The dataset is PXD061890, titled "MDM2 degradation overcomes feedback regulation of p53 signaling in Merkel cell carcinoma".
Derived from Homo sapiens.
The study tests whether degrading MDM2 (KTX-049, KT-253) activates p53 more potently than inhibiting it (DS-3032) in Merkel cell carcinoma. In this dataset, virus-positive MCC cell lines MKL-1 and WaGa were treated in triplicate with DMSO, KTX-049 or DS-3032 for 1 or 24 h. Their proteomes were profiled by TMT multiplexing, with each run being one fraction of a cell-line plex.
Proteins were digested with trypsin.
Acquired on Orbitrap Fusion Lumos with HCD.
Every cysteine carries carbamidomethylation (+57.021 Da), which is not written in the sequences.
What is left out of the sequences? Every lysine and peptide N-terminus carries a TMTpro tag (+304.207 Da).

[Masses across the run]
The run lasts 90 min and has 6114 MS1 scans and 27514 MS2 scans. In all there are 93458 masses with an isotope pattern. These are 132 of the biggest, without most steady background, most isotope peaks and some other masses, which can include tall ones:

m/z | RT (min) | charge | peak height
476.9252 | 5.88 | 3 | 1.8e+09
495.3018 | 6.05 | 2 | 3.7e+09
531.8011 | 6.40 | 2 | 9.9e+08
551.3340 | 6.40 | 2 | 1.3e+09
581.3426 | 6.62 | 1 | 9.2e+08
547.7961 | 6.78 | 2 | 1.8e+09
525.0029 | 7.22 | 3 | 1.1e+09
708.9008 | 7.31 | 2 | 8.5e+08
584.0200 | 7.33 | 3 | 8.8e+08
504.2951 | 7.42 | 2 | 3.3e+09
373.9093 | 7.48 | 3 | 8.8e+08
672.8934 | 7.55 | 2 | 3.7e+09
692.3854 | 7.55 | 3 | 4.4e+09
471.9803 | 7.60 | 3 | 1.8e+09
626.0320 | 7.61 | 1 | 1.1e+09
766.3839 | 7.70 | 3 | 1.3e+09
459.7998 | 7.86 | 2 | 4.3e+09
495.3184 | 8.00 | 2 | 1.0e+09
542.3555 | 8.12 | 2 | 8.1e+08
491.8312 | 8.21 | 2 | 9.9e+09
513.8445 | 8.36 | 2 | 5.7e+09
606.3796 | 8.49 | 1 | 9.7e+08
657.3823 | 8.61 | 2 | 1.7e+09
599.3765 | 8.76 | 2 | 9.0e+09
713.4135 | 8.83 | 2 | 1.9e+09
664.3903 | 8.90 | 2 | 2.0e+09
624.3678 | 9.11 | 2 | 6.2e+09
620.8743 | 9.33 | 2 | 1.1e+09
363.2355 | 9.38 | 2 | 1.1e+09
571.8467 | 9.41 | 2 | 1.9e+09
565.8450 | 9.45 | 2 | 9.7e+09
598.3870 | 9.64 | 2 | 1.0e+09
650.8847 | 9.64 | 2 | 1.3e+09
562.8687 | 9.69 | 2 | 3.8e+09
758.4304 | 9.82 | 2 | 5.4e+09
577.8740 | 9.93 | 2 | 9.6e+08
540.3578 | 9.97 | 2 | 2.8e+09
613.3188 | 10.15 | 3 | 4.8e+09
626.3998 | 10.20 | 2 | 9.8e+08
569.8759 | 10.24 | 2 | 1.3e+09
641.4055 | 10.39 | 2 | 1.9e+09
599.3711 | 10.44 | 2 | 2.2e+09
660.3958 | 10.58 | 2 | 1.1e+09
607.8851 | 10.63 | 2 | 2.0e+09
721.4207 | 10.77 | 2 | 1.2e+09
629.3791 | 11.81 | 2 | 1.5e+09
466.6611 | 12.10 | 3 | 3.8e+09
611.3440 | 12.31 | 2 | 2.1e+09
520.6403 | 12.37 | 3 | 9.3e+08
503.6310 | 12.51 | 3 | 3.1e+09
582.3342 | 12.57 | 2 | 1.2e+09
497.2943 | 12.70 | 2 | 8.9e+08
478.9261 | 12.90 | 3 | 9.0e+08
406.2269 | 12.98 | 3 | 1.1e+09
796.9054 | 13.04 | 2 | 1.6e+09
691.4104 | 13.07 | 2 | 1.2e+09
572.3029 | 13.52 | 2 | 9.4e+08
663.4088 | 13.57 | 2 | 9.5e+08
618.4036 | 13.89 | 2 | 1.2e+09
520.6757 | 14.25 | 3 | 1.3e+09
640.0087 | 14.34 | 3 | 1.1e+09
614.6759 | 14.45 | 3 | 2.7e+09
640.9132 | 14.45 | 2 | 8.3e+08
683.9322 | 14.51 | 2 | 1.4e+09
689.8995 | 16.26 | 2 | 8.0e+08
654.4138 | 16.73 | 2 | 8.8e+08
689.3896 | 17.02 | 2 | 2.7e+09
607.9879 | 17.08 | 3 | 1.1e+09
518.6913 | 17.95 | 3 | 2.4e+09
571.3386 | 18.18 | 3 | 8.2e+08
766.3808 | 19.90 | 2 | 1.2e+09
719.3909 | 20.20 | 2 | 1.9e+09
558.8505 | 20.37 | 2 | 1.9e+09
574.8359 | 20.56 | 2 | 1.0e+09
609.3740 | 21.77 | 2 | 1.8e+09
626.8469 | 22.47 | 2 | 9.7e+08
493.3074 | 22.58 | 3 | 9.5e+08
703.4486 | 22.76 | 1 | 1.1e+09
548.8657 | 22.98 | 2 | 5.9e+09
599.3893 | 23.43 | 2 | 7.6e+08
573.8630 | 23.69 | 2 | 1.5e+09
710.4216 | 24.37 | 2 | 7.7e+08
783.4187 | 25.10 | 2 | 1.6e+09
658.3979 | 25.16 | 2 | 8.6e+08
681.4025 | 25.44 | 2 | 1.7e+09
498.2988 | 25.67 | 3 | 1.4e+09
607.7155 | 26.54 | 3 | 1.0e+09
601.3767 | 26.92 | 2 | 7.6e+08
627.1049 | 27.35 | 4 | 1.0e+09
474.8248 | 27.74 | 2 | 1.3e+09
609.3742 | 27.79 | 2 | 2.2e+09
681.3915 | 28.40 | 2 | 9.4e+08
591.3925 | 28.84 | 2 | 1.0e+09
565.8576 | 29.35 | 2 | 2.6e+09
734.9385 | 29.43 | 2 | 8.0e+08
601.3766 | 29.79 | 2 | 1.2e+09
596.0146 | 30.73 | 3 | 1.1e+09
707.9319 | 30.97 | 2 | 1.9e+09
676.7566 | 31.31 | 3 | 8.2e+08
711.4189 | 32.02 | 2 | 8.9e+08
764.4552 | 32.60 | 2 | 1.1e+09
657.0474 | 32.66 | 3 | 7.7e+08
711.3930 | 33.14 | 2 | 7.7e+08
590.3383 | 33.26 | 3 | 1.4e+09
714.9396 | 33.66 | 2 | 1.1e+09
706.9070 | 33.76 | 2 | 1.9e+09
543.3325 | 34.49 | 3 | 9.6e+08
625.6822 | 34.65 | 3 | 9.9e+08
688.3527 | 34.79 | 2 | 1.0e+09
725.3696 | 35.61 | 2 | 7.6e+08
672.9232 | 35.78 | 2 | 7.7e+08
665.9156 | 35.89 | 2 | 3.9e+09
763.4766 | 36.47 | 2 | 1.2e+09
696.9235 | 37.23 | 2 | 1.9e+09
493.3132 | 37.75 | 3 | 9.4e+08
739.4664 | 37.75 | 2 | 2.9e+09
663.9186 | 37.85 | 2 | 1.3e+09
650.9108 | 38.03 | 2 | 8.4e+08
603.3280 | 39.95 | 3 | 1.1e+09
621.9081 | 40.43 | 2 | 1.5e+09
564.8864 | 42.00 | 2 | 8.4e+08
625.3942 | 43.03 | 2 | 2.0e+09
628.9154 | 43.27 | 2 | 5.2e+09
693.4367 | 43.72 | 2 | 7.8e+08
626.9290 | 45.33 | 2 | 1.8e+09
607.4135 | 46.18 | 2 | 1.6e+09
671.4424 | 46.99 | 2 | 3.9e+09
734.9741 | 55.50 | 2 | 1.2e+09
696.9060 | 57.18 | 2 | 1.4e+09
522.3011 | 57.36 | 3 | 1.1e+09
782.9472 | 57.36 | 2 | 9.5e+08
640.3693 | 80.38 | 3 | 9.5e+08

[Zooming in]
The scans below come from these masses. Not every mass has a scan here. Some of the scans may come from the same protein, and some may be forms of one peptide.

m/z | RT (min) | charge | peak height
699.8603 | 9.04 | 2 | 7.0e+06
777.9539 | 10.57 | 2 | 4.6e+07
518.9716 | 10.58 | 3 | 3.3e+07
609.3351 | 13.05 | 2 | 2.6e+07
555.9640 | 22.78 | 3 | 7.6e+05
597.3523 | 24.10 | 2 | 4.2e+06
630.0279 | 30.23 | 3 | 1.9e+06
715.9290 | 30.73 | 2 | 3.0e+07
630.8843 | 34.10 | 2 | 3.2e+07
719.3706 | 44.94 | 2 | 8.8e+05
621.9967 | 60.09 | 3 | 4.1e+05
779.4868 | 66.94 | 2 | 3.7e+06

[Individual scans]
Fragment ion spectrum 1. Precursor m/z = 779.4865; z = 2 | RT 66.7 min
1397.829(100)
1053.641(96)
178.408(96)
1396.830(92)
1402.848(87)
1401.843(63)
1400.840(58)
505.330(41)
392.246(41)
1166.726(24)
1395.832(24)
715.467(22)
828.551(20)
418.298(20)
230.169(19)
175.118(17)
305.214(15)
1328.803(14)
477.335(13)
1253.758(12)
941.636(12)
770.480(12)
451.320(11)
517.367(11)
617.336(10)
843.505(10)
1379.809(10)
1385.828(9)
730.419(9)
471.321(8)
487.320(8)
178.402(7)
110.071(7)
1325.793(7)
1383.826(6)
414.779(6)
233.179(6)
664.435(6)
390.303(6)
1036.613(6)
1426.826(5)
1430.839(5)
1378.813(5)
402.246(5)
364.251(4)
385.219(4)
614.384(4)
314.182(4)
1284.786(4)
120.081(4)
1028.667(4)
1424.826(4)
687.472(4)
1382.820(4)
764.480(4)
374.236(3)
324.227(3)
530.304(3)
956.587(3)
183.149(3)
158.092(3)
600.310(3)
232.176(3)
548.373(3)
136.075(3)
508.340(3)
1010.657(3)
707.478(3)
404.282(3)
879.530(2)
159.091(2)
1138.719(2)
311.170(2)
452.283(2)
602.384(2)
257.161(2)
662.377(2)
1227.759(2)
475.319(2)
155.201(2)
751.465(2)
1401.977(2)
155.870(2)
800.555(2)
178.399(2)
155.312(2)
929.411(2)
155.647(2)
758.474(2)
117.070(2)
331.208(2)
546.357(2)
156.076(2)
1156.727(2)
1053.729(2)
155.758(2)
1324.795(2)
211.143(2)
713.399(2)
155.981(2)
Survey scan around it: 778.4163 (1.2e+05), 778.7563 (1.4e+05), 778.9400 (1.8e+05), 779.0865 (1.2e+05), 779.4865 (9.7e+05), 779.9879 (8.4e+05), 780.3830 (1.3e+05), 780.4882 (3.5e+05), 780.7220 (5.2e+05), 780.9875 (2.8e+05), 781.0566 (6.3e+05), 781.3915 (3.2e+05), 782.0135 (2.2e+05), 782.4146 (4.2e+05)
Peak identities: y1-17 (158.092), y1 (175.118), y2-17 (257.161), whole tag (305.214), y3-17 (314.182), internal LPL (324.227), y3 (331.208), a1 (364.251), y4-17 (385.219), b1 (392.246), y4 (402.246), a2 (477.335), b2-18 (487.320), b2 (505.330), y5 (530.304), y6-17 (600.310), b3 (602.384), y6 (617.336), a4 (687.472), y7-17 (713.399), b4 (715.467), y7 (730.419), precursor-18^2 (770.480), a5 (800.555), b5 (828.551), y8 (843.505), b6 (941.636), y9 (956.587), b7-18 (1010.657), b7 (1028.667), y10-17 (1036.613), y10 (1053.641), b8-18 (1138.719), b8 (1156.727), y11 (1166.726), b9 (1227.759), b10 (1284.786)
Peptide matches:
1) SLPLLLSQAGVR, probability 0.99

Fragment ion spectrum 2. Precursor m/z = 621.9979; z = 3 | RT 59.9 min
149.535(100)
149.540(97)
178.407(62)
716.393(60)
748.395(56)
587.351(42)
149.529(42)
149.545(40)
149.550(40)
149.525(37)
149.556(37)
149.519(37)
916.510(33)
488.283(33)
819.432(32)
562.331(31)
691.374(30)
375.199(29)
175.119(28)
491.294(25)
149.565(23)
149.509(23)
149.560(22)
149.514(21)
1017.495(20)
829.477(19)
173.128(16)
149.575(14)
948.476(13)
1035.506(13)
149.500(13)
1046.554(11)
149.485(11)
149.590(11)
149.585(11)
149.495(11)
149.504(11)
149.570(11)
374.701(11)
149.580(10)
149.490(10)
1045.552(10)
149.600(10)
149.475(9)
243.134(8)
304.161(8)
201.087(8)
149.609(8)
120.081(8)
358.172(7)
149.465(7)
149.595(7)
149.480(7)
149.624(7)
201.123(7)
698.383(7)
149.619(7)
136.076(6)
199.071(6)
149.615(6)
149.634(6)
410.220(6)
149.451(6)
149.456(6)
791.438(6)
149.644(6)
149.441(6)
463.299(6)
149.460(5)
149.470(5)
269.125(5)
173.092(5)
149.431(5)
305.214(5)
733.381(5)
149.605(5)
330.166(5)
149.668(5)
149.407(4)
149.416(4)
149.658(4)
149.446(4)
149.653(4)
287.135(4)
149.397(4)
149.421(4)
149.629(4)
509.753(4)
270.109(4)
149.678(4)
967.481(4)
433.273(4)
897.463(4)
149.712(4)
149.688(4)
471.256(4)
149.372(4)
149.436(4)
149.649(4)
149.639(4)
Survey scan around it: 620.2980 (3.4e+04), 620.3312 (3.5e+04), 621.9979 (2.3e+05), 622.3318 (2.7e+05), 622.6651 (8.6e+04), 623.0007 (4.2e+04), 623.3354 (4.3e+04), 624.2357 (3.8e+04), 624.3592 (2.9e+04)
Peak identities: y1 (175.119), y2-17 (287.135), y2 (304.161), whole tag (305.214), internal ESL (330.166), y3-17 (358.172), y3 (375.199), a1 (463.299), y4-17 (471.256), y4 (488.283), b1 (491.294), b2 (562.331), y5 (587.351), b3 (691.374), y6-18 (698.383), y6 (716.393), b4 (748.395), a5 (791.438), b5 (819.432), y7 (829.477), y8 (916.510), b6 (948.476), b7-18 (1017.495), b7 (1035.506), y9 (1045.552), y9+i (1046.554)
Peptide matches:
1) WAEGAESLEVLAER, probability 0.99

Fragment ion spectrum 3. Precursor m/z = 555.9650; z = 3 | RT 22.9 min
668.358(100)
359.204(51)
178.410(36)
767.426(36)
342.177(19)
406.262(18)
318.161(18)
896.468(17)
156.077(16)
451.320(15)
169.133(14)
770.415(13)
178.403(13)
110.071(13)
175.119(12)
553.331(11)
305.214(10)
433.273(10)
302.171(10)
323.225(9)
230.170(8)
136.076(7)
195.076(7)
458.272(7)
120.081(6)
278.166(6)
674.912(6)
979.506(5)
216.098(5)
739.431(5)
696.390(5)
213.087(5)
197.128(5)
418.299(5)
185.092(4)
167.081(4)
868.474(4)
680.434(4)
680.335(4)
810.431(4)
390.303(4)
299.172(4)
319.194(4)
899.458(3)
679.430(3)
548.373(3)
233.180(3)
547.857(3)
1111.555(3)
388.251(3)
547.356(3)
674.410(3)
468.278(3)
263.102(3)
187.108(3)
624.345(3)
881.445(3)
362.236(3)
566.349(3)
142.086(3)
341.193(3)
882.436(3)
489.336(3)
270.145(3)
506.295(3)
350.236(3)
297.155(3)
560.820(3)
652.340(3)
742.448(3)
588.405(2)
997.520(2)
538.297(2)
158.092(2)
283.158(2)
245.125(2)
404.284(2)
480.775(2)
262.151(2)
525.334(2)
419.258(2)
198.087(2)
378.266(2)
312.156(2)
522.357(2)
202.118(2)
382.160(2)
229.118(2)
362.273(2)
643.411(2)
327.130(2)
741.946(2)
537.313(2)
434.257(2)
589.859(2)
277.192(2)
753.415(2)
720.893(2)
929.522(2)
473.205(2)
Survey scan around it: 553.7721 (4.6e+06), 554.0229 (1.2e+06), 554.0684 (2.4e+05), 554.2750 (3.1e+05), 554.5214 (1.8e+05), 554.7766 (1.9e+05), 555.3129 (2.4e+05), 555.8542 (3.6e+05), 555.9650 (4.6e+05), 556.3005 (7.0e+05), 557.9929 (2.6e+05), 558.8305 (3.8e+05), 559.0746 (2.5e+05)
Peak identities: imm F (120.081), y1-17 (158.092), internal PS-18 (167.081), internal PV-28 (169.133), y1 (175.119), internal PS (185.092), internal PV (197.128), internal TN-18 (198.087), internal TN (216.098), internal VE (229.118), y2-17 (245.125), y2 (262.151), internal FD (263.102), y5^2 (278.166), whole tag (305.214), y3-18 (341.193), y3-17 (342.177), y3 (359.204), a1 (378.266), b1 (406.262), y4 (458.272), a2 (525.334), y5-18 (537.313), y5-17 (538.297), b2 (553.331), y6-17 (652.340), b3 (668.358), a4 (739.431), b4 (767.426), y7 (770.415), a5 (868.474), y8-18 (881.445), y8-17 (882.436), b5 (896.468), y8 (899.458), b6-18 (979.506), b6 (997.520), b7 (1111.555)
Peptide matches:
1) TFDVETNPVPSR, probability 0.99

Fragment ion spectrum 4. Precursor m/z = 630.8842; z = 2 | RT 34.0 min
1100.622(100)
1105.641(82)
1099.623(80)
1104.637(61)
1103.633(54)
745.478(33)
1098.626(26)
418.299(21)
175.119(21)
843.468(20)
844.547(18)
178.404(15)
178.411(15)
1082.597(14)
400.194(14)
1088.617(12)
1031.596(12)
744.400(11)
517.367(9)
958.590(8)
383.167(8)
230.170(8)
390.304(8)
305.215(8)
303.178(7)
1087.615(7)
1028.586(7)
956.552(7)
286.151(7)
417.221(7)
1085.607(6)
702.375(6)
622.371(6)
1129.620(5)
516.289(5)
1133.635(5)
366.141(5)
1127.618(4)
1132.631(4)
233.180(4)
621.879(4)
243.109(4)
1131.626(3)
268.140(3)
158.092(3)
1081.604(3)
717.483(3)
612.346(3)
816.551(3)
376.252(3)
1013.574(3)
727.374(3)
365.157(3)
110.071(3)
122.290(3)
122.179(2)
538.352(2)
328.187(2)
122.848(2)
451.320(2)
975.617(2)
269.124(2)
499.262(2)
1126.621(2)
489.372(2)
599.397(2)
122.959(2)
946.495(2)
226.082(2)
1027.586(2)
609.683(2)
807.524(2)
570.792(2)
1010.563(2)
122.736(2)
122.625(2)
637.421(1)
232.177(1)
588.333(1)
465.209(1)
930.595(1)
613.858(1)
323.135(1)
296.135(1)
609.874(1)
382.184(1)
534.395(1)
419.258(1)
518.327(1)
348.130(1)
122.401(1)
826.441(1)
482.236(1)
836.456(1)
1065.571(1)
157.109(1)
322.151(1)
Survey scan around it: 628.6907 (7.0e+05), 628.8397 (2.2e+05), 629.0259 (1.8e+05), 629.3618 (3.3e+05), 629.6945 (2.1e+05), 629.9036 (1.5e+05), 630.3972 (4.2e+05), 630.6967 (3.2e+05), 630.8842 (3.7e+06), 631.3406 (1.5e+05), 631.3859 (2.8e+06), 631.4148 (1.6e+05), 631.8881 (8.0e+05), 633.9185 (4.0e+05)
Peak identities: y1-18 (157.109), y1-17 (158.092), y1 (175.119), y2-17 (286.151), y2 (303.178), whole tag (305.215), internal VDL (328.187), a1 (390.304), y3-17 (400.194), y3 (417.221), b1 (418.299), a2 (489.372), y4-17 (499.262), y4 (516.289), b2 (517.367), y5-17 (612.346), precursor-18^2 (621.879), precursor-17^2 (622.371), a4 (717.483), y6-17 (727.374), y6 (744.400), b4 (745.478), a5 (816.551), y7-17 (826.441), y7 (843.468), b5 (844.547), a6 (930.595), b6 (958.590)
Peptide matches:
1) LVDLVNQR, probability 0.99

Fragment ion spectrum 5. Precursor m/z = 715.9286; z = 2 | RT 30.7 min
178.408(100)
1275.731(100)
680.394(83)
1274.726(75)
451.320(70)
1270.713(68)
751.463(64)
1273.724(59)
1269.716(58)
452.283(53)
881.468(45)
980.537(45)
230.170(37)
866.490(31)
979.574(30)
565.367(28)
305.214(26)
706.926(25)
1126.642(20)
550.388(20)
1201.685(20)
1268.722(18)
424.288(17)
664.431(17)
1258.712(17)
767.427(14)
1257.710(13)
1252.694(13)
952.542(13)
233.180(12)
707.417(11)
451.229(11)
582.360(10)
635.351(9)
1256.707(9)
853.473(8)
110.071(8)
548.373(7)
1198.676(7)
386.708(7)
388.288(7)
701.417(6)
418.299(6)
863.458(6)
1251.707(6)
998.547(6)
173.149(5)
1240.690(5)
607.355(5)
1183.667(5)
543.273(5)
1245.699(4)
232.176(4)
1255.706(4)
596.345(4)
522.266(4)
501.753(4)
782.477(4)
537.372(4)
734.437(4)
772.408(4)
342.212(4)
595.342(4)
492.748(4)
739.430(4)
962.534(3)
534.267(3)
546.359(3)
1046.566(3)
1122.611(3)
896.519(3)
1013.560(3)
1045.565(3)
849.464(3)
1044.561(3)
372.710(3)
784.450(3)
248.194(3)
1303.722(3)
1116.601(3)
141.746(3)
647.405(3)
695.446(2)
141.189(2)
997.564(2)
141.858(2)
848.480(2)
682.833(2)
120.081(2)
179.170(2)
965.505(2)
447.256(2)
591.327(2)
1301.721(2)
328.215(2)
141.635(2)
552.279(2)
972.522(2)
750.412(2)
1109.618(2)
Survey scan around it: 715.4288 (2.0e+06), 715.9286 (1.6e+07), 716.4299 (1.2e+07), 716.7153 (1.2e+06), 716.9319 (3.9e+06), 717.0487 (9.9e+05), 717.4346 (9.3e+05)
Peak identities: imm F (120.081), whole tag (305.214), a1 (424.288), y1 (451.320), b1 (452.283), y2 (565.367), y3 (680.394), precursor-18^2 (706.926), precursor-17^2 (707.417), b4 (751.463), b5-18 (848.480), b5 (866.490), a6 (952.542), b6-18 (962.534), y6 (979.574), b6 (980.537)
Peptide matches:
1) FVSIDNK, probability 0.50
2) FVISDNK, probability 0.15
3) another sequence or form, probability 0.35

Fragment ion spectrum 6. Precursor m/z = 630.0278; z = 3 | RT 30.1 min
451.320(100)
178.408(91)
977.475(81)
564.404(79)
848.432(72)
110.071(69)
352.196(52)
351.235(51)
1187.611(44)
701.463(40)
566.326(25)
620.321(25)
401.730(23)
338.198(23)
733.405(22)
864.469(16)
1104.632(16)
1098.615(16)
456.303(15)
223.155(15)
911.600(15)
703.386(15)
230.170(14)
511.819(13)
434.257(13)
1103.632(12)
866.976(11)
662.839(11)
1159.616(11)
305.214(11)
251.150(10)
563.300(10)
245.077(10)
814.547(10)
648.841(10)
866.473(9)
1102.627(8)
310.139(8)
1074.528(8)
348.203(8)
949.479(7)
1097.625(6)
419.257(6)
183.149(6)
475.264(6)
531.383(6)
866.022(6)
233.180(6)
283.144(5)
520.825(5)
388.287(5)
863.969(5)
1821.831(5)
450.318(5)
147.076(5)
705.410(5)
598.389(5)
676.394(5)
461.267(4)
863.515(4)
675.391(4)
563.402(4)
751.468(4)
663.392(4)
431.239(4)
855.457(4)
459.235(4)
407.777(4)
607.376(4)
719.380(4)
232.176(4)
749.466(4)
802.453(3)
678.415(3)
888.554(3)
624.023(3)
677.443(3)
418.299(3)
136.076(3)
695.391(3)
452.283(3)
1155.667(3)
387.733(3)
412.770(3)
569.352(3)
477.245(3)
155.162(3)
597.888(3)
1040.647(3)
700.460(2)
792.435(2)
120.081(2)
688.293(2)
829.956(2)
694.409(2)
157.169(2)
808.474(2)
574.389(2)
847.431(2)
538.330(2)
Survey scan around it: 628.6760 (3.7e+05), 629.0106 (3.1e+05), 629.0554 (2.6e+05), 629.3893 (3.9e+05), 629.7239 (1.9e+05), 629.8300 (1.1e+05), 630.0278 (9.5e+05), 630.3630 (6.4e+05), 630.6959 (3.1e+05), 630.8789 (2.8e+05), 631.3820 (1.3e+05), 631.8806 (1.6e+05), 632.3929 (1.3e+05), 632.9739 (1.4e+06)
Peak identities: imm H (110.071), internal LH-28 (223.155), internal DE (245.077), internal LH (251.150), whole tag (305.214), internal PLH (348.203), y3^2 (351.235), y4^2 (407.777), b1 (434.257), y1 (451.320), y5^2 (456.303), internal EPLH (477.245), y6-18^2 (511.819), y6^2 (520.825), b2 (563.300), y2 (564.404), b3 (620.321), precursor-18^3 (624.023), b9^2 (662.839), y9^2 (663.392), y3 (701.463), a4 (705.410), b10^2 (719.380), b4 (733.405), y4 (814.547), b5 (848.432), y5 (911.600), a6 (949.479), b6 (977.475), y6 (1040.647), b7 (1074.528), y7 (1155.667), a8 (1159.616), b8 (1187.611)
Peptide matches:
1) EEGIDEPLHIK, probability 0.99

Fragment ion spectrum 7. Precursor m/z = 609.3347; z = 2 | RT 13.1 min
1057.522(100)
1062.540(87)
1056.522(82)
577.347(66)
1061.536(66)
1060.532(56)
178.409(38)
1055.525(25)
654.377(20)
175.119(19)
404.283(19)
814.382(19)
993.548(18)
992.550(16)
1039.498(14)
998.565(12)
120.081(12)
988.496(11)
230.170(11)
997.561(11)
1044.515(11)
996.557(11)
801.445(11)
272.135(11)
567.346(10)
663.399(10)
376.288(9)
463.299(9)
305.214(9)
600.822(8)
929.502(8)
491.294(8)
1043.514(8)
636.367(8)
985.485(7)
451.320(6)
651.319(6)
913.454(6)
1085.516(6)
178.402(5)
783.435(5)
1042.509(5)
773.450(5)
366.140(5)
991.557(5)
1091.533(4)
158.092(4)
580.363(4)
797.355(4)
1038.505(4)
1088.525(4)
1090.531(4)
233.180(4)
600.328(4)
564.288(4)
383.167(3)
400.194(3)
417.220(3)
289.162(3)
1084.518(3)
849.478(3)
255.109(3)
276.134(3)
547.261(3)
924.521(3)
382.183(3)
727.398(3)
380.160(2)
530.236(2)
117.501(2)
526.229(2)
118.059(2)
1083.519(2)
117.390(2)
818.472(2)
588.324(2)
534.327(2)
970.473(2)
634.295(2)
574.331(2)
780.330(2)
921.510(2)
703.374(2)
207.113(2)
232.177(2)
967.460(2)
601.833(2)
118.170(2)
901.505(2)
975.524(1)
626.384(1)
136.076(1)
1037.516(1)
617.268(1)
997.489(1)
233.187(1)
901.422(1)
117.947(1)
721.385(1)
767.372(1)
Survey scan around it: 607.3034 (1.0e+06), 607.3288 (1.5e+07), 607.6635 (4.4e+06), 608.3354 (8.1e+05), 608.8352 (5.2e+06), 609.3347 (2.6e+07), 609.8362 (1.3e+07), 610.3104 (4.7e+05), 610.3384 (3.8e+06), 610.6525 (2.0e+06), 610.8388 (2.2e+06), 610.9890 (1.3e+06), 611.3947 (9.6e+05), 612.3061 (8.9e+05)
Peak identities: imm F (120.081), imm Y (136.076), y1-17 (158.092), y1 (175.119), y2-17 (272.135), y2 (289.162), whole tag (305.214), a1 (376.288), y3-17 (400.194), b1 (404.283), y3 (417.220), y4-17 (547.261), y4 (564.288), b2 (567.346), precursor-18^2 (600.328), precursor-17^2 (600.822), a3 (626.384), y5-17 (634.295), b3-18 (636.367), y5 (651.319), b3 (654.377), a4 (773.450), b4-18 (783.435), y6-17 (797.355), b4 (801.445), y6 (814.382), a5 (901.505), b5 (929.502)
Peptide matches:
1) VYSFQNR, probability 0.99

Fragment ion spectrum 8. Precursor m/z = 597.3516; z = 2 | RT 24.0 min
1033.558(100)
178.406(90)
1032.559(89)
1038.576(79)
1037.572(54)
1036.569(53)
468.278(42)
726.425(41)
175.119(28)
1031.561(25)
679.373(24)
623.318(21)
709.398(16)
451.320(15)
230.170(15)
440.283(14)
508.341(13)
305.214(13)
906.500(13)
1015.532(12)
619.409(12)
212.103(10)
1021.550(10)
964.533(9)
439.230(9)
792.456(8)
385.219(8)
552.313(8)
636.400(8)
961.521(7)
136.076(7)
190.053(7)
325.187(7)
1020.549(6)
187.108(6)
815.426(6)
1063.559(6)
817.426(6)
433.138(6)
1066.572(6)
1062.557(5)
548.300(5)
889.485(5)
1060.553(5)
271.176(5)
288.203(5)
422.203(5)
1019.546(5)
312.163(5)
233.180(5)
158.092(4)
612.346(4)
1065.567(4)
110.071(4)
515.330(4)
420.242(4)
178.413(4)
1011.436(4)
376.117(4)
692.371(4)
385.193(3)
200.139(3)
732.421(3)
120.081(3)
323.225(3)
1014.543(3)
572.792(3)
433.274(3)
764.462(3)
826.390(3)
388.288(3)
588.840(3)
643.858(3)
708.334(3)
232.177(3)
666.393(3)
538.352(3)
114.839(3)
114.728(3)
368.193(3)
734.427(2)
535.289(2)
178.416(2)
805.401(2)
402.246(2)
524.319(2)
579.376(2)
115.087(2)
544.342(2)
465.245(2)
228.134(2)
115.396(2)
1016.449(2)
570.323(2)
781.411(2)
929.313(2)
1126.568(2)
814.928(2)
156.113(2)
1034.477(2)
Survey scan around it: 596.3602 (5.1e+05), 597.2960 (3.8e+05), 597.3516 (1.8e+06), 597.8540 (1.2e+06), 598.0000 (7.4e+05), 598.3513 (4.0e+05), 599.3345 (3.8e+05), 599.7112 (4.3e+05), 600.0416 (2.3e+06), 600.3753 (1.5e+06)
Peak identities: imm Y (136.076), y1-17 (158.092), y1 (175.119), y2-17 (271.176), y2 (288.203), whole tag (305.214), internal PNL (325.187), y3-17 (385.219), y3 (402.246), internal PNLN (439.230), a1 (440.283), b1 (468.278), y4 (515.330), internal PNLNL (552.313), precursor-17^2 (588.840), y5-17 (612.346), b3 (679.373), y6-17 (709.398), y6 (726.425), a4 (764.462), b4 (792.456), b5 (906.500)
Peptide matches:
1) YPNLNLR, probability 0.98

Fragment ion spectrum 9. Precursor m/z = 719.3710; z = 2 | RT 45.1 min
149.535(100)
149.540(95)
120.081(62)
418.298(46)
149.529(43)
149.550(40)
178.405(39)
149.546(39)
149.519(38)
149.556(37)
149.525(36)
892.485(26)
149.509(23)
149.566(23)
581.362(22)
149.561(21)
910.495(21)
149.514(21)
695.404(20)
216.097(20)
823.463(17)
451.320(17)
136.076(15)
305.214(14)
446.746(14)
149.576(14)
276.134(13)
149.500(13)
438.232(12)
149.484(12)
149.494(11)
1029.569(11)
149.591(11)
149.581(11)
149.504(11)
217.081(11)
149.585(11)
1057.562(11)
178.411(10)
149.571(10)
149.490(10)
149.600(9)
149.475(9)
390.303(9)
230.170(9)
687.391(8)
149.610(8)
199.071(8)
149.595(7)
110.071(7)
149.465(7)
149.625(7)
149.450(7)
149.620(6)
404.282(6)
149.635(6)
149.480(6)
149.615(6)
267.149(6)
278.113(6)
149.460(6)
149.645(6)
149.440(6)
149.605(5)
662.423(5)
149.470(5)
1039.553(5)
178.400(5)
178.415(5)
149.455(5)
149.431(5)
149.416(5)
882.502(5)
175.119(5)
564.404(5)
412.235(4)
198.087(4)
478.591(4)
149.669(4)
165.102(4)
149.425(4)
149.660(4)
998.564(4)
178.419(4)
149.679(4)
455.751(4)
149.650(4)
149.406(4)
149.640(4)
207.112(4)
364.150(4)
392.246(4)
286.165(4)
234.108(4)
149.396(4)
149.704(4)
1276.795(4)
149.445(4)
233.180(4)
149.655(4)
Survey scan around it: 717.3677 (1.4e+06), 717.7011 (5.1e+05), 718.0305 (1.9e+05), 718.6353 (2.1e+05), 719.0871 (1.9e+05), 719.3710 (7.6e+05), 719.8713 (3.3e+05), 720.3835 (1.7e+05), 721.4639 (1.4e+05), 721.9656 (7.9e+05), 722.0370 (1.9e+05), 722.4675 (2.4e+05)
Peak identities: imm F (120.081), imm Y (136.076), y2-18 (216.097), y2-17 (217.081), y2 (234.108), whole tag (305.214), y3-17 (364.150), a1 (390.303), b1 (418.298), b2 (581.362), b3 (695.404), b4 (823.463), a5 (882.502), b5-18 (892.485), b5 (910.495), a6 (1029.569), b6-18 (1039.553), b6 (1057.562)
Peptide matches:
1) IYNQSFFQS, probability 0.99

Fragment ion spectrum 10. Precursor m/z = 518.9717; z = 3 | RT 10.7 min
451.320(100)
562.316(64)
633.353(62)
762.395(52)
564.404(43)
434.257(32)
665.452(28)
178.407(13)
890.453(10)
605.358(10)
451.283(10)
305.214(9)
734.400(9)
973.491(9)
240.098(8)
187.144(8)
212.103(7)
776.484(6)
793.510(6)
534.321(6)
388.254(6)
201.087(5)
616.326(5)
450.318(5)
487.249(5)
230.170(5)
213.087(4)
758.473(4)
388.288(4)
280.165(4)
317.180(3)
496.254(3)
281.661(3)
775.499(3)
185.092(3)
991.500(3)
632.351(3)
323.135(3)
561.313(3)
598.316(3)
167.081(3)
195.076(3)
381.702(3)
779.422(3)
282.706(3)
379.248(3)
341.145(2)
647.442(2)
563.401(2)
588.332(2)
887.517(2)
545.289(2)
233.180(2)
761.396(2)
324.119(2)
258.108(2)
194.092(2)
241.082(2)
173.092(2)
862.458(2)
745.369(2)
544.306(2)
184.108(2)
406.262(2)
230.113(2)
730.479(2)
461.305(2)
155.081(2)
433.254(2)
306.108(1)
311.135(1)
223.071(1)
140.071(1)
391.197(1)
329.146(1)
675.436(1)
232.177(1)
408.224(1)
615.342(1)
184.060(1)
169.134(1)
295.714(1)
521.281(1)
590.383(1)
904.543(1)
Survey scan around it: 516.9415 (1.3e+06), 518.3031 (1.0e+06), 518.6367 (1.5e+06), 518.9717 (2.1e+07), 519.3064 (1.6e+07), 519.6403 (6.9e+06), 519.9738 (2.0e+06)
Peak identities: internal AE-28 (173.092), internal AE (201.087), internal QT-18 (212.103), internal QT (230.113), internal EQ-18 (240.098), internal EQ (258.108), y2^2 (282.706), whole tag (305.214), internal QAE-18 (311.135), internal QAE (329.146), y4-18^2 (388.254), a1 (406.262), b1 (434.257), y1 (451.320), a2 (534.321), b2-18 (544.306), b2-17 (545.289), b2 (562.316), y2 (564.404), a3 (605.358), b3-18 (615.342), b3-17 (616.326), b3 (633.353), y3-18 (647.442), y3 (665.452), a4 (734.400), b4-17 (745.369), b4 (762.395), y4-18 (775.499), y4-17 (776.484), y4 (793.510), a5 (862.458), b5 (890.453), y5-18 (904.543), b6-18 (973.491), b6 (991.500)
Peptide matches:
1) EQAEQTLK, probability 0.99

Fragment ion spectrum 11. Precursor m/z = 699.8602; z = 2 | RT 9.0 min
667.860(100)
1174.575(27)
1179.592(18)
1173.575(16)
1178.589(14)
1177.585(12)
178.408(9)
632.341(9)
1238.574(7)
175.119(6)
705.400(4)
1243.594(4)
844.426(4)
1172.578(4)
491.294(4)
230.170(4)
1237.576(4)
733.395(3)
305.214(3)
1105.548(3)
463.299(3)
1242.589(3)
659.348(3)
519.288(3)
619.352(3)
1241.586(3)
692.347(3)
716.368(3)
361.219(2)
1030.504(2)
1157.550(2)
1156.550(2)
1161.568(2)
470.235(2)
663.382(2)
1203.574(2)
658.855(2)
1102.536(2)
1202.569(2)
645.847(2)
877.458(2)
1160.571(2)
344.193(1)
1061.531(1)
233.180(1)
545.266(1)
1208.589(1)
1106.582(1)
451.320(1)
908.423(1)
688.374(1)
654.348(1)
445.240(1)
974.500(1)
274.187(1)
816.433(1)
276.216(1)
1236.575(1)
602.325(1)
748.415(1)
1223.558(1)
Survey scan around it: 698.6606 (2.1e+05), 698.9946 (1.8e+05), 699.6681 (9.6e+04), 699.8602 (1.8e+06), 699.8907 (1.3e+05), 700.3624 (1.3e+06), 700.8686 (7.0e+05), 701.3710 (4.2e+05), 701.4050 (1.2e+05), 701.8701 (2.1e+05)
Peak identities: y1 (175.119), y2 (274.187), whole tag (305.214), y3-17 (344.193), y3 (361.219), y4-17 (445.240), a1 (463.299), b1 (491.294), y5 (519.288), b2-17 (602.325), b2 (619.352), precursor-64^2 (667.860), a3 (705.400), b3-17 (716.368), b3 (733.395), b4-64 (816.433), y8-64 (844.426), y8 (908.423), b6-64 (974.500), b7-64 (1061.531)
Peptide matches:
1) WQNM[Oxidation]GTSVR, probability 0.90

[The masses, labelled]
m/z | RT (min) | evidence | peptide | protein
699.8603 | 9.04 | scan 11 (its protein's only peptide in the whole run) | WQNM[Oxidation]GTSVR | PIMREG (rests on one peptide)
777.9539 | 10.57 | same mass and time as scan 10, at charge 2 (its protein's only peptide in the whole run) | EQAEQTLK | DACH1 (rests on one peptide)
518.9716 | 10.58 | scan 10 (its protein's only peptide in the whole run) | EQAEQTLK | DACH1 (rests on one peptide)
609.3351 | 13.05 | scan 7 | VYSFQNR | ORC2 (or a close relative)
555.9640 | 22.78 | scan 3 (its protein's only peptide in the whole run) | TFDVETNPVPSR | ZNF12 (rests on one peptide)
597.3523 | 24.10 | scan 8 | YPNLNLR | MICAL1
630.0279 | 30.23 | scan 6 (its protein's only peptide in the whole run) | EEGIDEPLHIK | FBXW7 (rests on one peptide)
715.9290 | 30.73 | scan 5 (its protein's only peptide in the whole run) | FVSIDNK (uncertain) | RNLS, if the peptide is right (rests on one peptide)
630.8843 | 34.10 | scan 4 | LVDLVNQR | MICAL1
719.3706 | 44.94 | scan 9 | IYNQSFFQS | MICAL1
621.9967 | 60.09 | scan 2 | WAEGAESLEVLAER | MICAL1
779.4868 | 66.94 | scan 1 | SLPLLLSQAGVR | SGSH

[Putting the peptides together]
- Scans 2, 4, 8 and 9: 4 peptides of [F-actin]-monooxygenase MICAL1 (MICAL1, Q8TDZ2). These scans cover residues 264-272, 423-436, 466-472 and 1037-1044 of its 1067 residues.